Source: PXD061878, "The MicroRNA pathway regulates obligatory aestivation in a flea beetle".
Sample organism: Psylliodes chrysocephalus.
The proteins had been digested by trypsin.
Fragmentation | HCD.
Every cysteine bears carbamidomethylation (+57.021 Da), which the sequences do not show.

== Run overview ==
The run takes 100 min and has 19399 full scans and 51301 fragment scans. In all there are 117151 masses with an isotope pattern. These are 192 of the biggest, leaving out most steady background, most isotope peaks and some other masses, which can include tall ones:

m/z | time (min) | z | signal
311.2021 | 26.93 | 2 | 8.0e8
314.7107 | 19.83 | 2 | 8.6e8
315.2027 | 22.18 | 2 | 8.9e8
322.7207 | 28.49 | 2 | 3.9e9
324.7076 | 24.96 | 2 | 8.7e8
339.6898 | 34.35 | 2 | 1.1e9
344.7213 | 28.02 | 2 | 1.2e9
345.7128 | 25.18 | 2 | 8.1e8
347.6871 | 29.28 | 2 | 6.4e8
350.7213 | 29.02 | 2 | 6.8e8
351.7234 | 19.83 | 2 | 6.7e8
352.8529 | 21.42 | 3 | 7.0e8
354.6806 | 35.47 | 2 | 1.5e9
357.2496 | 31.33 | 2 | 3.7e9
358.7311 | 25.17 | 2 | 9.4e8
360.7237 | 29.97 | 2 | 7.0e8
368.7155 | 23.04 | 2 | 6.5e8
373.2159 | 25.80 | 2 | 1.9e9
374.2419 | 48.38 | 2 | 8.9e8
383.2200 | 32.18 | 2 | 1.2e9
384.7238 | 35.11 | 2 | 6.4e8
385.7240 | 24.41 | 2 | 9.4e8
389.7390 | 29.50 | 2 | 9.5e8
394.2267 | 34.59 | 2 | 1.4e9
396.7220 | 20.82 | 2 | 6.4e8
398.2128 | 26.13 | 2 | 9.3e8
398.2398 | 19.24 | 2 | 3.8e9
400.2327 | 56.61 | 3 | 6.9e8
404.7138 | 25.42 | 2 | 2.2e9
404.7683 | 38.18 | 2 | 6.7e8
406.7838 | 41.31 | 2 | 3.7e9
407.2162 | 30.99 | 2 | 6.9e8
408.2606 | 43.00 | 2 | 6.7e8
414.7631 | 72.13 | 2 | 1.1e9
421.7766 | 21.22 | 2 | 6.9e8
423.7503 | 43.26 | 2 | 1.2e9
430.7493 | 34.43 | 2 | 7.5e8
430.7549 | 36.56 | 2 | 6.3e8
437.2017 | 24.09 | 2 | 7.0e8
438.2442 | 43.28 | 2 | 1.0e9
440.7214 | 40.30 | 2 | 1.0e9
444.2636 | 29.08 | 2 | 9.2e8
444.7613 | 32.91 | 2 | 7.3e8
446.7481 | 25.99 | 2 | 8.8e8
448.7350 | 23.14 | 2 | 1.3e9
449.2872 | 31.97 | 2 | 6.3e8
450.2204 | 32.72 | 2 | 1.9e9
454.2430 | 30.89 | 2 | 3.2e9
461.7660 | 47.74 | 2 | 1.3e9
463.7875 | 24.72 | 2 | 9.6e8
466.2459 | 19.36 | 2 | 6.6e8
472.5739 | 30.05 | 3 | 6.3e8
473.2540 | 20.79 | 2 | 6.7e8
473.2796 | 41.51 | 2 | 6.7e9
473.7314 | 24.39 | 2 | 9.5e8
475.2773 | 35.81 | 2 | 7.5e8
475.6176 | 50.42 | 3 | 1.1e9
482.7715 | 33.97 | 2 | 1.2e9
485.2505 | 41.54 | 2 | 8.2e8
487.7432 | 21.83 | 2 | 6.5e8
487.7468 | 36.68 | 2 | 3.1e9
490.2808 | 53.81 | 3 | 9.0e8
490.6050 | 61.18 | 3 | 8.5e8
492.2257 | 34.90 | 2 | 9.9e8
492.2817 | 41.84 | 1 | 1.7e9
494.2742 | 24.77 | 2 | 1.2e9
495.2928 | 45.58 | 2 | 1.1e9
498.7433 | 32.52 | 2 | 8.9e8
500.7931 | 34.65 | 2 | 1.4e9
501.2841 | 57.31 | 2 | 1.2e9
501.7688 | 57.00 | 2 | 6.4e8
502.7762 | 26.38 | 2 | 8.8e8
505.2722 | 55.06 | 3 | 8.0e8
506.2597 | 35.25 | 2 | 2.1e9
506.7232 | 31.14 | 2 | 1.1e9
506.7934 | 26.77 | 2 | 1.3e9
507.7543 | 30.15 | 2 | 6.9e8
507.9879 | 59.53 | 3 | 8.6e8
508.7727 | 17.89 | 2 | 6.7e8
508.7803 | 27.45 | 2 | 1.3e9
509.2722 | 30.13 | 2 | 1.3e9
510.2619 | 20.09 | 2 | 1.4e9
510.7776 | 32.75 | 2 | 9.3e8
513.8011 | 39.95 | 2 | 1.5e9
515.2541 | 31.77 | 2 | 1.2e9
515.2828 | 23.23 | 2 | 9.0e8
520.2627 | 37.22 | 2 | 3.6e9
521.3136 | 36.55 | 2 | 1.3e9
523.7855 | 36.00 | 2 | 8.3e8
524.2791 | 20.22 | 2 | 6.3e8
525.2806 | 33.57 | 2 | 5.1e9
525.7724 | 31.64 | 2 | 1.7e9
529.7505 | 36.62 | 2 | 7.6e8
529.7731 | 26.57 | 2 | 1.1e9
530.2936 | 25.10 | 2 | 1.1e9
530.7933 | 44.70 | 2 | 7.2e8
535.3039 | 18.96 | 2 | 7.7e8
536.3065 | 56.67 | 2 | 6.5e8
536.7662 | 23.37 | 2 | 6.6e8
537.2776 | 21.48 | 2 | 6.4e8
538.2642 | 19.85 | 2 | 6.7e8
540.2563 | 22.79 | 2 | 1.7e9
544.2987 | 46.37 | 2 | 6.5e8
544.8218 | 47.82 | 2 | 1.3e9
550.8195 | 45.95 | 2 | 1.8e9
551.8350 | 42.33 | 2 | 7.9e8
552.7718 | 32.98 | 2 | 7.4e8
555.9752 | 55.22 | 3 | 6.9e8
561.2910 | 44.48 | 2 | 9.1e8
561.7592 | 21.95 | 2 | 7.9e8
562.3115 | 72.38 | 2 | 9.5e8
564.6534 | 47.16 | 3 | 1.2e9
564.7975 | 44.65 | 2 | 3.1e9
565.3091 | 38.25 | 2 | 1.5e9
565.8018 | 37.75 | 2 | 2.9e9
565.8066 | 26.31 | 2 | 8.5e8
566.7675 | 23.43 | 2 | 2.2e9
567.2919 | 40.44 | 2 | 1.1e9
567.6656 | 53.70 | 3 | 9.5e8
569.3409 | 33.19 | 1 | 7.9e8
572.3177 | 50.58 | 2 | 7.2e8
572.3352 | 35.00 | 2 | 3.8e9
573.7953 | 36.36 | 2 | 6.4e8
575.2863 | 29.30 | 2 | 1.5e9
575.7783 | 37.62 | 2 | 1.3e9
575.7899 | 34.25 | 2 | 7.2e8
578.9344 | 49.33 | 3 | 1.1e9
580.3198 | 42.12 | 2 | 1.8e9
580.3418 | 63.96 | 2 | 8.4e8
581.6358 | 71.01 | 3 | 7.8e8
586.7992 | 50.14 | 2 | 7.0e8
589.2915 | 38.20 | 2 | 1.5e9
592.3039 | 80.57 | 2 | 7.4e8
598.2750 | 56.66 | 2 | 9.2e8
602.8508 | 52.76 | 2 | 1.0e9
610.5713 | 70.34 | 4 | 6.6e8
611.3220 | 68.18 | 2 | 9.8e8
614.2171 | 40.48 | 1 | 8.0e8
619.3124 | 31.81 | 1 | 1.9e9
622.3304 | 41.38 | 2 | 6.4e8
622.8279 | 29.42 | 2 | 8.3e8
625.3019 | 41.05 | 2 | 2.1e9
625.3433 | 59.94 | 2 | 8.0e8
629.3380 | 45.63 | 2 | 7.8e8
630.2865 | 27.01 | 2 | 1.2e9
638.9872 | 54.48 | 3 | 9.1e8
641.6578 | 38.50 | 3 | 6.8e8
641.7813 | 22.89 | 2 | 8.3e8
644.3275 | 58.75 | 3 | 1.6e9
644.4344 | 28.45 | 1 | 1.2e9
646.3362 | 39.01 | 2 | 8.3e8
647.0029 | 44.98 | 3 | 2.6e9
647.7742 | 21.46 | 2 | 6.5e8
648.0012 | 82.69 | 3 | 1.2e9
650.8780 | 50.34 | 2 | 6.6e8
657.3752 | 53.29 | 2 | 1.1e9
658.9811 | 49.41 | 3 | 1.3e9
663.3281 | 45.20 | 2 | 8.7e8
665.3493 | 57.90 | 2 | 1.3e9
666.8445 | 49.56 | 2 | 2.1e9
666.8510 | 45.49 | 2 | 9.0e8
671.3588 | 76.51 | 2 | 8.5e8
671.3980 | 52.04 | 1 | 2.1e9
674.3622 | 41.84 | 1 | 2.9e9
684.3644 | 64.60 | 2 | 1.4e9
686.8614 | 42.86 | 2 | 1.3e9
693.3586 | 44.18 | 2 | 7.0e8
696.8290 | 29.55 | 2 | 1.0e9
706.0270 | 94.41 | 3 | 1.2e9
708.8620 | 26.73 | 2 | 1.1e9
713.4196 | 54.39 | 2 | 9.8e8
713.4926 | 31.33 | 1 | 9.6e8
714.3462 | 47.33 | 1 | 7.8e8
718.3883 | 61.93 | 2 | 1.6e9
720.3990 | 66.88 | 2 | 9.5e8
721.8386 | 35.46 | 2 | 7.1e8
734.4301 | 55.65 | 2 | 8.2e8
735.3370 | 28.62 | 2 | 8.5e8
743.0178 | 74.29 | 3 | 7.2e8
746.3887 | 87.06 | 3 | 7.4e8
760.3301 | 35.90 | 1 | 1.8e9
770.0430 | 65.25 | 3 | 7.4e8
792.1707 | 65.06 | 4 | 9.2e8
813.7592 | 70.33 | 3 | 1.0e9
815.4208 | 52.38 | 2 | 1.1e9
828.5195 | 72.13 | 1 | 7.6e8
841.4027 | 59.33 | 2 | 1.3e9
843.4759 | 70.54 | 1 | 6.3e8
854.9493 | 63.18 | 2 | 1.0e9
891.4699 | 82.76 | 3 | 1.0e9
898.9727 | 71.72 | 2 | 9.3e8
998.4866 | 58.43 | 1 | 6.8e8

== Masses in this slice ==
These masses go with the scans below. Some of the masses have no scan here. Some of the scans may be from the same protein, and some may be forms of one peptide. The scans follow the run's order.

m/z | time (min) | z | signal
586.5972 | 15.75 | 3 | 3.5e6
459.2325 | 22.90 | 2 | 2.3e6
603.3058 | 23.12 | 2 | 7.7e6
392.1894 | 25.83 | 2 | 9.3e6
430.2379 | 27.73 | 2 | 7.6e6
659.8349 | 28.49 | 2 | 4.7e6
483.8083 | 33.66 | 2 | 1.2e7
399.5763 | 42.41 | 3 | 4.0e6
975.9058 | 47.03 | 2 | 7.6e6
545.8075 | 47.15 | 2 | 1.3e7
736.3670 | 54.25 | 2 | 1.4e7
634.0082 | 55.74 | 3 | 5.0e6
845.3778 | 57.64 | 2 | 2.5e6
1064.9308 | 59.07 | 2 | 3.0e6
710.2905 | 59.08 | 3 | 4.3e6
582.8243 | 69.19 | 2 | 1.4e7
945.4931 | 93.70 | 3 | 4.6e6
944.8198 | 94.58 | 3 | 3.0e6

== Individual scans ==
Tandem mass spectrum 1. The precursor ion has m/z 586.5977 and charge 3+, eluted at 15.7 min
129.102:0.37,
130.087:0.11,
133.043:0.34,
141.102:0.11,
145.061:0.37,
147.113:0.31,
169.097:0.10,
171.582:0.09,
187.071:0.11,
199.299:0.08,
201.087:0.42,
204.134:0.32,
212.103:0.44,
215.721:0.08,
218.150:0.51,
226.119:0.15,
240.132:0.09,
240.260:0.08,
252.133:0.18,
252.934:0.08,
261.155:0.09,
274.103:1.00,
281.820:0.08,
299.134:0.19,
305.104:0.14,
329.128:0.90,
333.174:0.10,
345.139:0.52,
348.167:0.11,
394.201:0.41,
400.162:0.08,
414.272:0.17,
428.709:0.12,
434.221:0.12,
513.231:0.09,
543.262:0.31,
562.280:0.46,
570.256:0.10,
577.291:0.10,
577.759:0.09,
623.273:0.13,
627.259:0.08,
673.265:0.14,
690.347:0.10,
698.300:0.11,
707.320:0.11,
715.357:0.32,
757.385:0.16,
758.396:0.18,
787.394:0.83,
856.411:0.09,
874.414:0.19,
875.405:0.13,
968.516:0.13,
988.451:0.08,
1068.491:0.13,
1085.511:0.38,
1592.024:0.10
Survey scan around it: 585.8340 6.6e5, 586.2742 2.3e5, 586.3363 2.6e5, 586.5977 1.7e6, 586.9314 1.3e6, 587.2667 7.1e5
Best match: none found

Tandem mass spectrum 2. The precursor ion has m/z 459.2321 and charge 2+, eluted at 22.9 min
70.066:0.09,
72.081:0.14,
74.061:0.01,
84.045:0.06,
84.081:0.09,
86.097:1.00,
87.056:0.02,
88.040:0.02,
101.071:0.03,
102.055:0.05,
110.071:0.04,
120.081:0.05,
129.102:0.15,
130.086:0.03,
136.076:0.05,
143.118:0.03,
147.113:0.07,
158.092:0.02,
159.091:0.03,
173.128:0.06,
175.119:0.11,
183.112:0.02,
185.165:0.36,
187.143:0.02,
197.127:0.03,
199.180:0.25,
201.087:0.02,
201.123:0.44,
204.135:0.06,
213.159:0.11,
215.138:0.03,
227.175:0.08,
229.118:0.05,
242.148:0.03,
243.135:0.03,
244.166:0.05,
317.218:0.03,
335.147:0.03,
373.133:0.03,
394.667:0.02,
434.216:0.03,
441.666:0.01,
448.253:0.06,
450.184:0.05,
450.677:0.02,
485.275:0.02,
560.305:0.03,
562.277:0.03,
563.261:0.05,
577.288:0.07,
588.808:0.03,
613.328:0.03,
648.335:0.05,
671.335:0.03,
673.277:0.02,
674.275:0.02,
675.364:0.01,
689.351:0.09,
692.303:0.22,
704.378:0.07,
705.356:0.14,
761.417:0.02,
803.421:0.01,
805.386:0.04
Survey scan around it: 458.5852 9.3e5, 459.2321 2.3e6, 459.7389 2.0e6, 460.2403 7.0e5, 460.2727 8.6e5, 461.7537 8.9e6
Best match: DIENEIGK (98%)
From: Uncharacterized protein (PSYICH_LOCUS10436, A0A9P0D2P6)
Labelled peaks:
84.045 → Imm-E-H2O
84.081 → Imm-K-NH3
86.097 → Imm-L/I
87.056 → Imm-N
88.040 → a1
102.055 → Imm-E
129.102 → y1-H2O
130.086 → y1-NH3
147.113 → y1
201.123 → a2
204.135 → y2
229.118 → b2
317.218 → y3
373.133 → int. ENE
560.305 → y5
671.335 → y6-H2O
689.351 → y6

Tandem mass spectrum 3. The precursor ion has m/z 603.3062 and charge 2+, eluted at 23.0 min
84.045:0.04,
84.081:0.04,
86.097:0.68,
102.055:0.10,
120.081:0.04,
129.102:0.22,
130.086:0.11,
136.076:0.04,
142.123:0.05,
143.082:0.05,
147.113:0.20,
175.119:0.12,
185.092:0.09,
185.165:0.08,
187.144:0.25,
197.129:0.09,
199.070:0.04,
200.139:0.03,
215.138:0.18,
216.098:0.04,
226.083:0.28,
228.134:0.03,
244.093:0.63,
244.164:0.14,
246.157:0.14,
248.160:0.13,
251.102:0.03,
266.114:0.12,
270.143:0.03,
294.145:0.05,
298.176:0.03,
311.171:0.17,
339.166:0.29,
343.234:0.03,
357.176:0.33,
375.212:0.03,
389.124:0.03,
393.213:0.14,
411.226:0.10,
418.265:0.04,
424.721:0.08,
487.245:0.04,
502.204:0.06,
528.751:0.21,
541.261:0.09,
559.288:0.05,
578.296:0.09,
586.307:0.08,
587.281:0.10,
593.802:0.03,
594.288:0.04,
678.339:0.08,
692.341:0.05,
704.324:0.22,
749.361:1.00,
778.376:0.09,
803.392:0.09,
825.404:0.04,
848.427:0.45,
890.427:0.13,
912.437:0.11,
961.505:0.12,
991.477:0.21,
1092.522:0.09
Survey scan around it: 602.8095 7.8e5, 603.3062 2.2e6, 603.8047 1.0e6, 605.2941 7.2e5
Best match: ITTSVYGSYSK (99%)
From: Lysosomal Pro-X carboxypeptidase (PSYICH_LOCUS5281, A0A9P0CR01)
Labelled peaks:
84.081 → Imm-K-NH3
86.097 → Imm-L/I
129.102 → y1-H2O
130.086 → y1-NH3
136.076 → Imm-Y
147.113 → y1
187.144 → a2
197.129 → b2-H2O
215.138 → b2
298.176 → b3-H2O
541.261 → y5
704.324 → y6
803.392 → y7
890.427 → y8
991.477 → y9
1092.522 → y10
Probably mixed in: ENLVGNCGITK, charge 2, m/z 602.80; its peaks: b2 244.093, y2 248.160, b3 357.176, y4 418.265, y5 578.296, y6 692.341, y7 749.361, y8 848.427

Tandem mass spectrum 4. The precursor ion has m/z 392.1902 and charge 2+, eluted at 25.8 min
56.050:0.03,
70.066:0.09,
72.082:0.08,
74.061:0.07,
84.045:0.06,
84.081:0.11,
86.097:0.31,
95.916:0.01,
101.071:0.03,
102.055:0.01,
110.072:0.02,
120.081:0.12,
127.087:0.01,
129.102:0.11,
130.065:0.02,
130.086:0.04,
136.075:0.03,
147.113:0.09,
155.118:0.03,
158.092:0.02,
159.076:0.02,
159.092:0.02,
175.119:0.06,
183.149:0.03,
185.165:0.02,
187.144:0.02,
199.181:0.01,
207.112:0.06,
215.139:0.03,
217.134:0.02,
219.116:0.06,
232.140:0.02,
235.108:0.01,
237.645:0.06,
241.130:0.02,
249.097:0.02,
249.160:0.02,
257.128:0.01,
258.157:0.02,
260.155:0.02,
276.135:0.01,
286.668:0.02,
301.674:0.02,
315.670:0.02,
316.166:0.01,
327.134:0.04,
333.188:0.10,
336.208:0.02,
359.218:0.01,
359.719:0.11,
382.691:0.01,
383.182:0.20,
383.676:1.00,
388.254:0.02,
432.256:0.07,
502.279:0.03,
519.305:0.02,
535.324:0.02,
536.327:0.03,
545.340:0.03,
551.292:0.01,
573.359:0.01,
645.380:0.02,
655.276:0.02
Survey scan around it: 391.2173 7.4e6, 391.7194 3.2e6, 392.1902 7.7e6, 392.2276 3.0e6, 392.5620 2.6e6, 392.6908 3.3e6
Best match: not identified

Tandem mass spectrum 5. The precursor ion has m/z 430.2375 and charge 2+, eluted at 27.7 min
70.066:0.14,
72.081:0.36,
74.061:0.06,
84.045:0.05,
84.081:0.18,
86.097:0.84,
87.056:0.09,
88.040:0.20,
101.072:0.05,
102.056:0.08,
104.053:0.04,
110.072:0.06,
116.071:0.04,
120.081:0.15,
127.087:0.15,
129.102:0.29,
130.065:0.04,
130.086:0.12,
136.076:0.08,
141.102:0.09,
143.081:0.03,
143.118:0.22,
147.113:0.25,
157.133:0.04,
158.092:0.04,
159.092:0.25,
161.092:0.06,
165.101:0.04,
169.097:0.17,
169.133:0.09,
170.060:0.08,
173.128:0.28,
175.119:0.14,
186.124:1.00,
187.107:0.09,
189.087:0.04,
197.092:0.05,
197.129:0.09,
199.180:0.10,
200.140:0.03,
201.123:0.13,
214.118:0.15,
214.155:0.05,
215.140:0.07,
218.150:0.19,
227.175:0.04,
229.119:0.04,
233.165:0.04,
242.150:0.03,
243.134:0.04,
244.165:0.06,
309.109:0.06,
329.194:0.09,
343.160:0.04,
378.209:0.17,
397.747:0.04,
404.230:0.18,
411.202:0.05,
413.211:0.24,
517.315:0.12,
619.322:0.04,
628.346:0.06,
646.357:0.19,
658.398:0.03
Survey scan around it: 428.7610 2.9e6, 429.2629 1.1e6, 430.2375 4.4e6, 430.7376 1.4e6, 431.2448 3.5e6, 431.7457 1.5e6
Best match: NVEIWAK (99%)
From: Sulfite oxidase (PSYICH_LOCUS5009, A0A9P0GAI2)
Labelled peaks:
72.081 → Imm-V
84.045 → Imm-E-H2O
84.081 → Imm-K-NH3
86.097 → Imm-L/I
87.056 → a1
102.056 → Imm-E
129.102 → y1-H2O
130.086 → y1-NH3
147.113 → y1
159.092 → Imm-W
186.124 → a2
197.092 → b2-NH3
200.140 → y2-H2O
201.123 → y2-NH3
214.118 → b2
215.140 → int. EI-CO
218.150 → y2
229.119 → int. VE
243.134 → int. EI
343.160 → b3
404.230 → y3
517.315 → y4
628.346 → y5-H2O
646.357 → y5

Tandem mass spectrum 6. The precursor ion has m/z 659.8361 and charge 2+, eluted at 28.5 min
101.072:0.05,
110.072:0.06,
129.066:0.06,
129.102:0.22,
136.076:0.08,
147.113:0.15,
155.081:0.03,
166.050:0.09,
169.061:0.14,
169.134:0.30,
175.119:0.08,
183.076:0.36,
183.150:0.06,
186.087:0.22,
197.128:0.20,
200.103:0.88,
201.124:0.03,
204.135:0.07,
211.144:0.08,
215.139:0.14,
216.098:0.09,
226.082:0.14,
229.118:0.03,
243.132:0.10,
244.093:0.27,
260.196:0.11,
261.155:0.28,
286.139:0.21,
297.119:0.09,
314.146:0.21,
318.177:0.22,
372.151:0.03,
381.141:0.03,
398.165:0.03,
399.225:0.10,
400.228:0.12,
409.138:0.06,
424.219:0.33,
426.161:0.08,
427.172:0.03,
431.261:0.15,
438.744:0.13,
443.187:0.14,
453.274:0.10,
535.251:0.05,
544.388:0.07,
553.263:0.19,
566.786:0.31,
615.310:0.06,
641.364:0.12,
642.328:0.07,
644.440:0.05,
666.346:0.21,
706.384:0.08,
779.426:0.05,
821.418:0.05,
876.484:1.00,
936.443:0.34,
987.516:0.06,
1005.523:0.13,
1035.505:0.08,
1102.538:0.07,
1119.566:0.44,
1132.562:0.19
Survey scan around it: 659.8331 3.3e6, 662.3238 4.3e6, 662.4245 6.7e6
Best match: AQNEPILEYGGK (99%)
From: Lysosomal Pro-X carboxypeptidase (PSYICH_LOCUS5281, A0A9P0CR01)
Labelled peaks:
101.072 → Imm-Q
129.102 → y1-H2O
136.076 → Imm-Y
147.113 → y1
183.076 → b2-NH3
183.150 → int. PI-CO
200.103 → b2
204.135 → y2
211.144 → int. PI
215.139 → int. LE-CO
216.098 → int. NE-CO
226.082 → int. NE-H2O
243.132 → int. LE
244.093 → int. NE
261.155 → y3
297.119 → b3-NH3
314.146 → b3
372.151 → int. QNE
424.219 → y4
426.161 → b4-NH3
438.744 → y8^2
443.187 → b4
453.274 → int. EPIL
535.251 → y5-H2O
553.263 → y5
615.310 → y11-H2O^2
666.346 → y6
779.426 → y7
876.484 → y8
987.516 → y9-H2O
1005.523 → y9
1102.538 → y10-NH3
1119.566 → y10

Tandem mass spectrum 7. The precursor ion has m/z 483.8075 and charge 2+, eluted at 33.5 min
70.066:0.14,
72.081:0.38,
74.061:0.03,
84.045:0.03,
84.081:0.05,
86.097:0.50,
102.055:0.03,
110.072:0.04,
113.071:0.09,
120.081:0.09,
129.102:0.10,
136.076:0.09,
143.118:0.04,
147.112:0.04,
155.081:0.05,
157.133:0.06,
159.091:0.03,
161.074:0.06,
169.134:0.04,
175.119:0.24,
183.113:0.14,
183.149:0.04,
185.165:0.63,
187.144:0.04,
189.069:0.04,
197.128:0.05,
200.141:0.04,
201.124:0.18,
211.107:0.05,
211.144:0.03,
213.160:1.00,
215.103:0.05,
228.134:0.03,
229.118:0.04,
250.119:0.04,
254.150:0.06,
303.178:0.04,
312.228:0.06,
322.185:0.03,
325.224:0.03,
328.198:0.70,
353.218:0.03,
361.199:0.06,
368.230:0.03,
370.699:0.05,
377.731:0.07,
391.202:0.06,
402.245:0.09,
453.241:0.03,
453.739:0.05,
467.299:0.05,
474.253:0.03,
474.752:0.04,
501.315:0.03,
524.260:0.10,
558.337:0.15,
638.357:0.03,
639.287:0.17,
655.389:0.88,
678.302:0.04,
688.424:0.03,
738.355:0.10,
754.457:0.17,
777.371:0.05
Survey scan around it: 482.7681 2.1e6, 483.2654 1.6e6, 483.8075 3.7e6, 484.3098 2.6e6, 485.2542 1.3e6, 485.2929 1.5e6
Best match: VIVPGVVGAR (99%)
From: Sulfite oxidase (PSYICH_LOCUS5009, A0A9P0GAI2)
Labelled peaks:
70.066 → Imm-P
72.081 → Imm-V
86.097 → Imm-L/I
155.081 → int. PG
169.134 → int. VP-CO
175.119 → y1
185.165 → a2
197.128 → int. VP
213.160 → b2
228.134 → int. VGA
254.150 → int. VPG
303.178 → y3
312.228 → b3
328.198 → y7^2
353.218 → int. VPGV
377.731 → y8^2
402.245 → y4
501.315 → y5
558.337 → y6
638.357 → y7-NH3
655.389 → y7
754.457 → y8

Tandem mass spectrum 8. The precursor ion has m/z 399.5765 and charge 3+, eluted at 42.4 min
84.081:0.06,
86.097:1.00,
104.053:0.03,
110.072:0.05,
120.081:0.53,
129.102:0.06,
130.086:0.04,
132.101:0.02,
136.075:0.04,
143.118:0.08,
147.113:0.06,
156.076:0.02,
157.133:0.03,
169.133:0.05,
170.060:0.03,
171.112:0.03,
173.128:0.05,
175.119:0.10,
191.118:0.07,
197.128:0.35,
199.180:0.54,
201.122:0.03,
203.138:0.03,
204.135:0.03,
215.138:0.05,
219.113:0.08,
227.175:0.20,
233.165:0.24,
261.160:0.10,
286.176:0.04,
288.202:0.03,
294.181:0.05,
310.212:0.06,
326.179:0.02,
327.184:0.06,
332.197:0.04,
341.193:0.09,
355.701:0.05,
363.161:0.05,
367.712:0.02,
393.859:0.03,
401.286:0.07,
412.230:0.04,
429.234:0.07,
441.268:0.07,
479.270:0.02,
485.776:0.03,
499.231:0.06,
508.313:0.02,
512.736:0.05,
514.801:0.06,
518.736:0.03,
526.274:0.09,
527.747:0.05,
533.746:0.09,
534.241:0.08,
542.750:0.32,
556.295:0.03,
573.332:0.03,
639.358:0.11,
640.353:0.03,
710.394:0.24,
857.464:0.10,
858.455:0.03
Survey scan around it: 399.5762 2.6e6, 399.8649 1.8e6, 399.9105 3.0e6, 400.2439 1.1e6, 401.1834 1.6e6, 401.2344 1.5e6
Best match: LLLFALNAHGK (99%)
From: Uncharacterized protein (PSYICH_LOCUS10436, A0A9P0D2P6)
Labelled peaks:
84.081 → Imm-K-NH3
86.097 → Imm-L/I
110.072 → Imm-H
120.081 → Imm-F
129.102 → y1-H2O
130.086 → y1-NH3
147.113 → y1
191.118 → int. FA-CO
199.180 → a2
204.135 → y2
219.113 → int. FA
227.175 → b2
233.165 → int. LF-CO
261.160 → int. LF
332.197 → int. LFA
341.193 → y3
355.701 → y7^2
412.230 → y4
429.234 → y8^2
485.776 → y9^2
526.274 → y5
639.358 → y6
710.394 → y7
857.464 → y8

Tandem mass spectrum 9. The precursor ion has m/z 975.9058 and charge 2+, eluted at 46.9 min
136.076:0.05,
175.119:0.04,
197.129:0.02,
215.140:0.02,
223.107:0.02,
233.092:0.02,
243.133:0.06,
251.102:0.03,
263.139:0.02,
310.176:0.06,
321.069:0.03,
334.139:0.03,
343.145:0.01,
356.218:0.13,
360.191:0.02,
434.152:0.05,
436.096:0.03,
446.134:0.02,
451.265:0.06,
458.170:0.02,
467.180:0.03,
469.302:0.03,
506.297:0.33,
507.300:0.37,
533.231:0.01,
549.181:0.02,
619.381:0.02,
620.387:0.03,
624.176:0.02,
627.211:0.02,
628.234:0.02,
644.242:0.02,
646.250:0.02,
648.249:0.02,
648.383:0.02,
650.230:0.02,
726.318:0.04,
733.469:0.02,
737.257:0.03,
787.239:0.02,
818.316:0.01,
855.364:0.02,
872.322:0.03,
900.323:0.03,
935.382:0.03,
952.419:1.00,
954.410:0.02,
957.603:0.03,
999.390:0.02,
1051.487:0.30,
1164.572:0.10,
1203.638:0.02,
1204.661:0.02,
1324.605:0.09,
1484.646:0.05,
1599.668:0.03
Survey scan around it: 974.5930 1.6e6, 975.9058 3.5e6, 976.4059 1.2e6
Best match: YSTDCCIVPECDLYR (99%)
From: Uncharacterized protein (PSYICH_LOCUS6573, A0A9P0CQJ2)
Labelled peaks:
136.076 → Imm-Y
175.119 → y1
197.129 → int. VP
223.107 → a2
233.092 → b2-H2O
251.102 → b2
321.069 → int. CC
334.139 → b3-H2O
434.152 → int. CCI
436.096 → int. DCC
451.265 → y3
467.180 → b4
549.181 → int. DCCI
627.211 → b5
726.318 → y5
787.239 → b6
855.364 → y6
872.322 → a7
900.323 → b7
935.382 → y7-NH3
952.419 → y7
999.390 → b8
1051.487 → y8
1164.572 → y9
1324.605 → y10
1484.646 → y11
1599.668 → y12

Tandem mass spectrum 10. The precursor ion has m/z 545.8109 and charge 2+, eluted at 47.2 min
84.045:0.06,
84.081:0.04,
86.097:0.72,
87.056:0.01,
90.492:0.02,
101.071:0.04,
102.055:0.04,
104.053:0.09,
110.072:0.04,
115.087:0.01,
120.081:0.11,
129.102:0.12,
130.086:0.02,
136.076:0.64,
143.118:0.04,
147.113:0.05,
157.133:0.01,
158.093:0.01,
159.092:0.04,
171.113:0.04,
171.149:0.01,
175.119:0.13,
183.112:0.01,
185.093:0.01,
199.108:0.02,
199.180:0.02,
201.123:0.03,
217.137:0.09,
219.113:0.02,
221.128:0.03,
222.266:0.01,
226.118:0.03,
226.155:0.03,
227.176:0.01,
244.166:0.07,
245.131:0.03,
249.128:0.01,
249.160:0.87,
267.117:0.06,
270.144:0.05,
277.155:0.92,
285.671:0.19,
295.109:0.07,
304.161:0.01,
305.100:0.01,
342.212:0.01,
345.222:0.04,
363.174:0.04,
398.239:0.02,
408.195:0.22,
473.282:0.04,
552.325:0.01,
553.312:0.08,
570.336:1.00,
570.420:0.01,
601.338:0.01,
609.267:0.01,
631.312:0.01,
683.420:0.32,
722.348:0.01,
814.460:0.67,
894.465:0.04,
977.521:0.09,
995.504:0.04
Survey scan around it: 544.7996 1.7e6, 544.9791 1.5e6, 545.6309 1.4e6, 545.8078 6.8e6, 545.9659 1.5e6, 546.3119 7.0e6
Best match: LYMLPQGLR (90%)
From: Large ribosomal subunit protein mL46 (PSYICH_LOCUS13626, A0A9P0D7I6)
Labelled peaks:
84.045 → Imm-Q-NH3
86.097 → Imm-L/I
101.071 → Imm-Q
104.053 → Imm-M
136.076 → Imm-Y
143.118 → int. GL-CO
158.093 → y1-NH3
171.113 → int. GL
175.119 → y1
217.137 → int. ML-CO
226.118 → int. PQ
245.131 → int. ML
249.160 → a2
267.117 → int. YM-CO
277.155 → b2
285.671 → y5^2
295.109 → int. YM
342.212 → y6^2
345.222 → y3
408.195 → b3
473.282 → y4
553.312 → y5-NH3
570.336 → y5
683.420 → y6
814.460 → y7
977.521 → y8

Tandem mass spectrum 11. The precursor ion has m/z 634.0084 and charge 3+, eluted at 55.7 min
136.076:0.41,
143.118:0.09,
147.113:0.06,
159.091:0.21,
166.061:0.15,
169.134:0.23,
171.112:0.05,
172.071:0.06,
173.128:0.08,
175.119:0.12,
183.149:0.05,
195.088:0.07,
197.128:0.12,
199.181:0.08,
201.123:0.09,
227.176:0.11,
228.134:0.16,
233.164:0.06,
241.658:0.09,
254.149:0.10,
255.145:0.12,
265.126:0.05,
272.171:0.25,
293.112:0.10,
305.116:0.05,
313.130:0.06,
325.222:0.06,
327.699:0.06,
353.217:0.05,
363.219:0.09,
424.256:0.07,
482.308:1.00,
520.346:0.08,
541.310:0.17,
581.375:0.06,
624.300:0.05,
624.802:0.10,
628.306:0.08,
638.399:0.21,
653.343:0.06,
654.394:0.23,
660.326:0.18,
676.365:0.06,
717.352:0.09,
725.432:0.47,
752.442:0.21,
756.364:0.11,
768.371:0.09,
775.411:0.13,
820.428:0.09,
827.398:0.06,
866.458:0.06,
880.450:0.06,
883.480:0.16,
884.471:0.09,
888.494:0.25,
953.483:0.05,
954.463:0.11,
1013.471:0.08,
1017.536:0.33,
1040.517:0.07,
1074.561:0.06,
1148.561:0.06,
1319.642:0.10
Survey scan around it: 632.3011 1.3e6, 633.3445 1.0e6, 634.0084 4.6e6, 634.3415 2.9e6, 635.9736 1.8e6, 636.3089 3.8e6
Best match: RGDVILAYEMNGVPIPR (99%)
From: Sulfite oxidase (PSYICH_LOCUS5009, A0A9P0GAI2)
Labelled peaks:
136.076 → Imm-Y
169.134 → int. VP-CO
172.071 → int. NG
175.119 → y1
197.128 → int. VP
199.181 → int. IL-CO
227.176 → int. IL
241.658 → y4^2
254.149 → int. GVP
255.145 → y2-NH3
272.171 → y2
293.112 → int. YE
327.699 → b6^2
363.219 → b7^2
482.308 → y4
541.310 → b5
581.375 → y5
638.399 → y6
654.394 → b6
660.326 → b12^2
725.432 → b7
752.442 → y7
866.458 → y8-NH3
883.480 → y8
888.494 → b8
1017.536 → b9
1319.642 → b12
Probably mixed in: RGEGIDAGAGELDWIVSR, charge 3, m/z 634.32; its peaks: b6 628.306, b8 756.364, y6 775.411, b9 827.398, b11 1013.471, y9 1074.561

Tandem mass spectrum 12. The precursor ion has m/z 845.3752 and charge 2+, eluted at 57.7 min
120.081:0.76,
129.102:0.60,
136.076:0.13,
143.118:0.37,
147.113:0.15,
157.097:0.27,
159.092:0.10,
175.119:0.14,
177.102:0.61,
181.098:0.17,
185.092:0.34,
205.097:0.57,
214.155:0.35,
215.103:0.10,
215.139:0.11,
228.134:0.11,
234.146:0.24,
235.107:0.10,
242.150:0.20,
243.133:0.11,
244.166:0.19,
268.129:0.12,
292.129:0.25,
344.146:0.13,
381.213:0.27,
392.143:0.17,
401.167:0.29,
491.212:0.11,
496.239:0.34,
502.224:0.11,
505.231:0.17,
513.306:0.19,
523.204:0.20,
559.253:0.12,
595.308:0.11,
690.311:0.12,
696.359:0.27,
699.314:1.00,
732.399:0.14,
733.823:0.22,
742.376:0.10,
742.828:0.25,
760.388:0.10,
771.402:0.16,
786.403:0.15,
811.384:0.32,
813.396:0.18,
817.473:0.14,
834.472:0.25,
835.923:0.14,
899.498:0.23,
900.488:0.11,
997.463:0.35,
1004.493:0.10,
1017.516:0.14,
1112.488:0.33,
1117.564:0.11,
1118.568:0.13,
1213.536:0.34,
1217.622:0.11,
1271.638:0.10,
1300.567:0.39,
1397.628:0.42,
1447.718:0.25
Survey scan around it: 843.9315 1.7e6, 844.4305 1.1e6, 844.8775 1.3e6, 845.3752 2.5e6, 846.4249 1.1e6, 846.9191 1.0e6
Best match: GFSPSTDWDTVDFSK picked at isotope +1 (99%)
From: Sulfite oxidase (PSYICH_LOCUS5009, A0A9P0GAI2)
Labelled peaks:
120.081 → Imm-F
129.102 → y1-H2O
147.113 → y1
157.097 → int. SP-CO
159.092 → Imm-W
177.102 → a2
185.092 → int. SP
205.097 → b2
215.103 → int. VD
234.146 → y2
235.107 → int. FS
292.129 → b3
381.213 → y3
401.167 → int. PSTD
496.239 → y4
559.253 → b6-H2O
595.308 → y5
690.311 → y12-H2O^2
696.359 → y6
699.314 → y12^2
733.823 → y13-H2O^2
742.828 → y13^2
811.384 → y7
997.463 → y8
1112.488 → y9
1213.536 → y10
1300.567 → y11
1397.628 → y12

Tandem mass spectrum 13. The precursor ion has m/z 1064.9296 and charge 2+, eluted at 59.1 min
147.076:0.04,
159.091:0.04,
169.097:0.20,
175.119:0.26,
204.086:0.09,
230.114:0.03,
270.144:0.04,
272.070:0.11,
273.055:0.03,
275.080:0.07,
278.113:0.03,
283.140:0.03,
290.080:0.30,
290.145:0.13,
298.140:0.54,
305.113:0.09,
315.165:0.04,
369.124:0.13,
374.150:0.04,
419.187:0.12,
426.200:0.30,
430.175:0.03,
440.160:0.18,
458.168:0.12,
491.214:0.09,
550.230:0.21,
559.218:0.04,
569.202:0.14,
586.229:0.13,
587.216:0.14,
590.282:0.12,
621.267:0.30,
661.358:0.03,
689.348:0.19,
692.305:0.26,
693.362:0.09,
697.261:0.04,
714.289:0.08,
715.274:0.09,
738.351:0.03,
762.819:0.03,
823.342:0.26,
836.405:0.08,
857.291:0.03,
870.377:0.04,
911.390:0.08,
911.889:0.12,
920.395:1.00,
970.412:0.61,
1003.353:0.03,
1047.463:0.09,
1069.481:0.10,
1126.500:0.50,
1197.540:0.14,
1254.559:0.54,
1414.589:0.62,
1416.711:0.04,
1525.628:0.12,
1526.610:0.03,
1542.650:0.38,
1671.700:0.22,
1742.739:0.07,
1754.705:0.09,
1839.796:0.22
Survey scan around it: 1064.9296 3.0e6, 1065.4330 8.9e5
Best match: ECPAEQCGAGVFMAAMEDR (99%)
From: Ubiquitin-ribosomal protein eS31 fusion protein (PSYICH_LOCUS10367, A0A9P0D404)
Labelled peaks:
169.097 → int. PA
175.119 → y1
272.070 → b2-H2O
290.080 → b2
290.145 → y2
298.140 → int. PAE
369.124 → b3-H2O
419.187 → y3
426.200 → int. PAEQ
430.175 → a4
440.160 → b4-H2O
458.168 → b4
550.230 → y4
559.218 → a5
569.202 → b5-H2O
586.229 → int. PAEQC
587.216 → b5
621.267 → y5
692.305 → y6
697.261 → b6-H2O
715.274 → b6
762.819 → y14-H2O^2
823.342 → y7
857.291 → b7-H2O
911.390 → y17-H2O^2
911.889 → y17-NH3^2
920.395 → y17^2
970.412 → y8
1003.353 → b9
1069.481 → y9
1126.500 → y10
1197.540 → y11
1254.559 → y12
1414.589 → y13
1525.628 → y14-NH3
1542.650 → y14
1671.700 → y15
1742.739 → y16
1839.796 → y17

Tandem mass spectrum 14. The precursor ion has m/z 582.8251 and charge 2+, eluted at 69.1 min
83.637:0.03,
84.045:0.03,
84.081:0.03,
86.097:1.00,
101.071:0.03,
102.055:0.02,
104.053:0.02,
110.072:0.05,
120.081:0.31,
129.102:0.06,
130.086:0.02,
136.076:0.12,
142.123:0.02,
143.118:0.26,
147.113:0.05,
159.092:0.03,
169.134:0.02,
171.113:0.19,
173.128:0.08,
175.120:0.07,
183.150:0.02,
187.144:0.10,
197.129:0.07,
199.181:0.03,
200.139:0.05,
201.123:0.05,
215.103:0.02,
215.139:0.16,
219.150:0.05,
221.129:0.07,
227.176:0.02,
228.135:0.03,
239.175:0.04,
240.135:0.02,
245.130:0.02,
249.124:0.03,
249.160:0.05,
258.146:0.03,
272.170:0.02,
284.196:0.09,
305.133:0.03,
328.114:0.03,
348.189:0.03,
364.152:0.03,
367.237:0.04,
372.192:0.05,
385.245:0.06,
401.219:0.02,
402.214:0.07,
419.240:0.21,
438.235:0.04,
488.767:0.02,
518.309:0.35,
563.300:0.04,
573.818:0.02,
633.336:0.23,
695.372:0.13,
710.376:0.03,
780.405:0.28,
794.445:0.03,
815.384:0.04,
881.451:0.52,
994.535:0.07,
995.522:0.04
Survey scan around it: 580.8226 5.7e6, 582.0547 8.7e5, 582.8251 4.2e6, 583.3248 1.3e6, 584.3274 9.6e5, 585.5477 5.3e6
Best match: GLITFDVPFR (99%)
From: Small ribosomal subunit protein mS40 (PSYICH_LOCUS9215, A0A9P0CVL4)
Labelled peaks:
86.097 → Imm-L/I
120.081 → Imm-F
143.118 → a2
169.134 → int. VP-CO
171.113 → b2
175.120 → y1
187.144 → int. IT-CO
197.129 → int. VP
199.181 → int. LI-CO
215.103 → int. DV
215.139 → int. IT
221.129 → int. TF-CO
227.176 → int. LI
245.130 → int. PF
249.124 → int. TF
284.196 → b3
364.152 → int. TFD
367.237 → b4-H2O
385.245 → b4
402.214 → y3-NH3
419.240 → y3
488.767 → y8-H2O^2
518.309 → y4
573.818 → precursor-H2O^2
633.336 → y5
780.405 → y6
881.451 → y7
994.535 → y8

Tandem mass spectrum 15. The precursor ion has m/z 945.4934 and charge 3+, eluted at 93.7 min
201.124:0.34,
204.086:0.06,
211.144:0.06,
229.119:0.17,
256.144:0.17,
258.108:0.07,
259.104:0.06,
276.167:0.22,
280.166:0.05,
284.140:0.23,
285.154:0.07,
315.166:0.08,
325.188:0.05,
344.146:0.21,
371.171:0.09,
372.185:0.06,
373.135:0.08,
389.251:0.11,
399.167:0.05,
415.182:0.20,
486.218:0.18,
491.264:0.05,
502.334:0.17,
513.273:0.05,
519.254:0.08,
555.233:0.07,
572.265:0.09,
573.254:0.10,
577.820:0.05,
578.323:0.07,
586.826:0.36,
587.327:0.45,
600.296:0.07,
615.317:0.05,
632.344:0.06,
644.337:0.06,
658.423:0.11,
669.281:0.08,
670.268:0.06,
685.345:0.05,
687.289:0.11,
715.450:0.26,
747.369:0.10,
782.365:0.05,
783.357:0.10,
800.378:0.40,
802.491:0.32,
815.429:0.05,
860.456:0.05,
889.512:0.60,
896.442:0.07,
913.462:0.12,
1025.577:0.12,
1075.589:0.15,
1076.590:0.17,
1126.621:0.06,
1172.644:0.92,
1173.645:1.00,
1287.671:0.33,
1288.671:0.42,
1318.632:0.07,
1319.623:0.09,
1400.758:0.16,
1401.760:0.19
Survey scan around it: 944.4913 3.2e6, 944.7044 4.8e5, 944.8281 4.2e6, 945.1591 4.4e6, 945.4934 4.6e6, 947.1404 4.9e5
Best match: DIDAASNIIFSNGLLDPWSSGGVLITR picked at isotope +3 (90%) / DIDAASNIIFSN[Deamidated]GLLDPWSSGGVLITR picked at isotope +2 (5%)
From: Lysosomal Pro-X carboxypeptidase (PSYICH_LOCUS5281, A0A9P0CR01)
Labelled peaks (first sequence):
201.124 → a2
229.119 → b2
256.144 → int. PW-CO
258.108 → int. DAA
259.104 → int. SNG
276.167 → y2
284.140 → int. PW
285.154 → int. NGL
315.166 → int. SNI
344.146 → b3
371.171 → int. PWS
372.185 → int. SNGL
389.251 → y3
399.167 → int. DPW
415.182 → b4
486.218 → b5
502.334 → y4
573.254 → b6
577.820 → y11-H2O^2
578.323 → y11-H2O^2 isotope
586.826 → y11^2
587.327 → y11^2 isotope
644.337 → y12^2
658.423 → y6
669.281 → b7-H2O
670.268 → b7-NH3
687.289 → b7
715.450 → y7
782.365 → b8-H2O
783.357 → b8-NH3
800.378 → b8
889.512 → y9
896.442 → b9-NH3
913.462 → b9
1075.589 → y10
1076.590 → y10 isotope
1172.644 → y11
1173.645 → y11 isotope
1287.671 → y12
1288.671 → y12 isotope
1318.632 → b13
1400.758 → y13
1401.760 → y13 isotope

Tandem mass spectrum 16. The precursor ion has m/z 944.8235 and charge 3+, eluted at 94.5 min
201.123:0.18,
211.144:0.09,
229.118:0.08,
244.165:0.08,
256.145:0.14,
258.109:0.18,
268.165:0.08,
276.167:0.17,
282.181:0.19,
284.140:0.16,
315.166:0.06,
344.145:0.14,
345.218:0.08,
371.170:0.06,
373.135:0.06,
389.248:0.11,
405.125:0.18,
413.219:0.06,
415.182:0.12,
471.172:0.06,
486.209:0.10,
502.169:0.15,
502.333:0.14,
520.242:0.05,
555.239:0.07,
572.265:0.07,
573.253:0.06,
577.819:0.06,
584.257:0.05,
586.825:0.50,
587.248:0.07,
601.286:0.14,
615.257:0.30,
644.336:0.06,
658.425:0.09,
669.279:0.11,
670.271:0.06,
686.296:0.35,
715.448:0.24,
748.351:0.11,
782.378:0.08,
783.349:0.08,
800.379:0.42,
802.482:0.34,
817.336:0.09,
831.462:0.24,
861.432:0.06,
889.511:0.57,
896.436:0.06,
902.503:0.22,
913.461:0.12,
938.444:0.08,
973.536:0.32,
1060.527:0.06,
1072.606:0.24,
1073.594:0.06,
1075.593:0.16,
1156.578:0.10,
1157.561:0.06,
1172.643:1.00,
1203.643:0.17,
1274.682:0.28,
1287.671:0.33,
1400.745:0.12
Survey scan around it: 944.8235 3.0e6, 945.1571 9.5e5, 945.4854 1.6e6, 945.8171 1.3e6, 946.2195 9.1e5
Best match: DIDAASNIIFSNGLLDPWSSGGVLITR picked at isotope +1 (55%) / DIDAASNIIFSN[Deamidated]GLLDPWSSGGVLITR (30%)
From: Lysosomal Pro-X carboxypeptidase (PSYICH_LOCUS5281, A0A9P0CR01)
Labelled peaks (first sequence):
201.123 → a2
229.118 → b2
256.145 → int. PW-CO
258.109 → int. DAA
276.167 → y2
284.140 → int. PW
315.166 → int. SNI
344.145 → b3
371.170 → int. PWS
389.248 → y3
415.182 → b4
502.333 → y4
555.239 → b6-H2O
573.253 → b6
577.819 → y11-H2O^2
586.825 → y11^2
644.336 → y12^2
658.425 → y6
669.279 → b7-H2O
670.271 → b7-NH3
715.448 → y7
783.349 → b8-NH3
800.379 → b8
802.482 → y8
889.511 → y9
896.436 → b9-NH3
913.461 → b9
1060.527 → b10
1075.593 → y10
1172.643 → y11
1287.671 → y12
1400.745 → y13

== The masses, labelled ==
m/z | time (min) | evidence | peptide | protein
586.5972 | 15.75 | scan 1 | unlabelled | -
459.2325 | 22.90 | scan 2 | DIENEIGK | Uncharacterized protein (A0A9P0D2P6)
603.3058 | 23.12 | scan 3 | ITTSVYGSYSK | Lysosomal Pro-X carboxypeptidase (A0A9P0CR01)
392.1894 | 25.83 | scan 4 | unlabelled | -
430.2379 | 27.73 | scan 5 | NVEIWAK | Sulfite oxidase (A0A9P0GAI2)
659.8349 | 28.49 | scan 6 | AQNEPILEYGGK | Lysosomal Pro-X carboxypeptidase (A0A9P0CR01)
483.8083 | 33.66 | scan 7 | VIVPGVVGAR | Sulfite oxidase (A0A9P0GAI2)
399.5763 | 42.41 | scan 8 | LLLFALNAHGK | Uncharacterized protein (A0A9P0D2P6)
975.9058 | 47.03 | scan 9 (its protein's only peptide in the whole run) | YSTDCCIVPECDLYR | Uncharacterized protein (A0A9P0CQJ2) (rests on one peptide)
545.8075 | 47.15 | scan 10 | LYMLPQGLR | Large ribosomal subunit protein mL46 (A0A9P0D7I6)
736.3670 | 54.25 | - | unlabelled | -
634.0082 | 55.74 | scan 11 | RGDVILAYEMNGVPIPR | Sulfite oxidase (A0A9P0GAI2)
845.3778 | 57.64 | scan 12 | GFSPSTDWDTVDFSK picked at isotope +1 | Sulfite oxidase (A0A9P0GAI2)
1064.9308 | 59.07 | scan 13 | ECPAEQCGAGVFMAAMEDR | Ubiquitin-ribosomal protein eS31 fusion protein (A0A9P0D404)
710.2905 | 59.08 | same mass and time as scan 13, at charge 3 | ECPAEQCGAGVFMAAMEDR | Ubiquitin-ribosomal protein eS31 fusion protein (A0A9P0D404)
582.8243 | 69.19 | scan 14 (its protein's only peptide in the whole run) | GLITFDVPFR | Small ribosomal subunit protein mS40 (A0A9P0CVL4) (rests on one peptide)
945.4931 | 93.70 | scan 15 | DIDAASNIIFSNGLLDPWSSGGVLITR picked at isotope +3 | Lysosomal Pro-X carboxypeptidase (A0A9P0CR01)
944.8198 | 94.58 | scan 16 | DIDAASNIIFSNGLLDPWSSGGVLITR picked at isotope +1 (uncertain) | Lysosomal Pro-X carboxypeptidase (A0A9P0CR01)

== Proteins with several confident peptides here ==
- Scans 2 and 8: 2 peptides of Uncharacterized protein (PSYICH_LOCUS10436, A0A9P0D2P6). These scans cover residues 131-141 and 195-202 of its 246 residues.
- Scans 3, 6, 15 and 16: 3 peptides of Lysosomal Pro-X carboxypeptidase (PSYICH_LOCUS5281, A0A9P0CR01). These scans cover residues 199-209 and 382-420 of its 478 residues.
- Scans 5, 7, 11 and 12: 4 peptides of Sulfite oxidase (PSYICH_LOCUS5009, A0A9P0GAI2). These scans cover residues 83-99, 107-116, 142-156 and 246-252 of its 288 residues.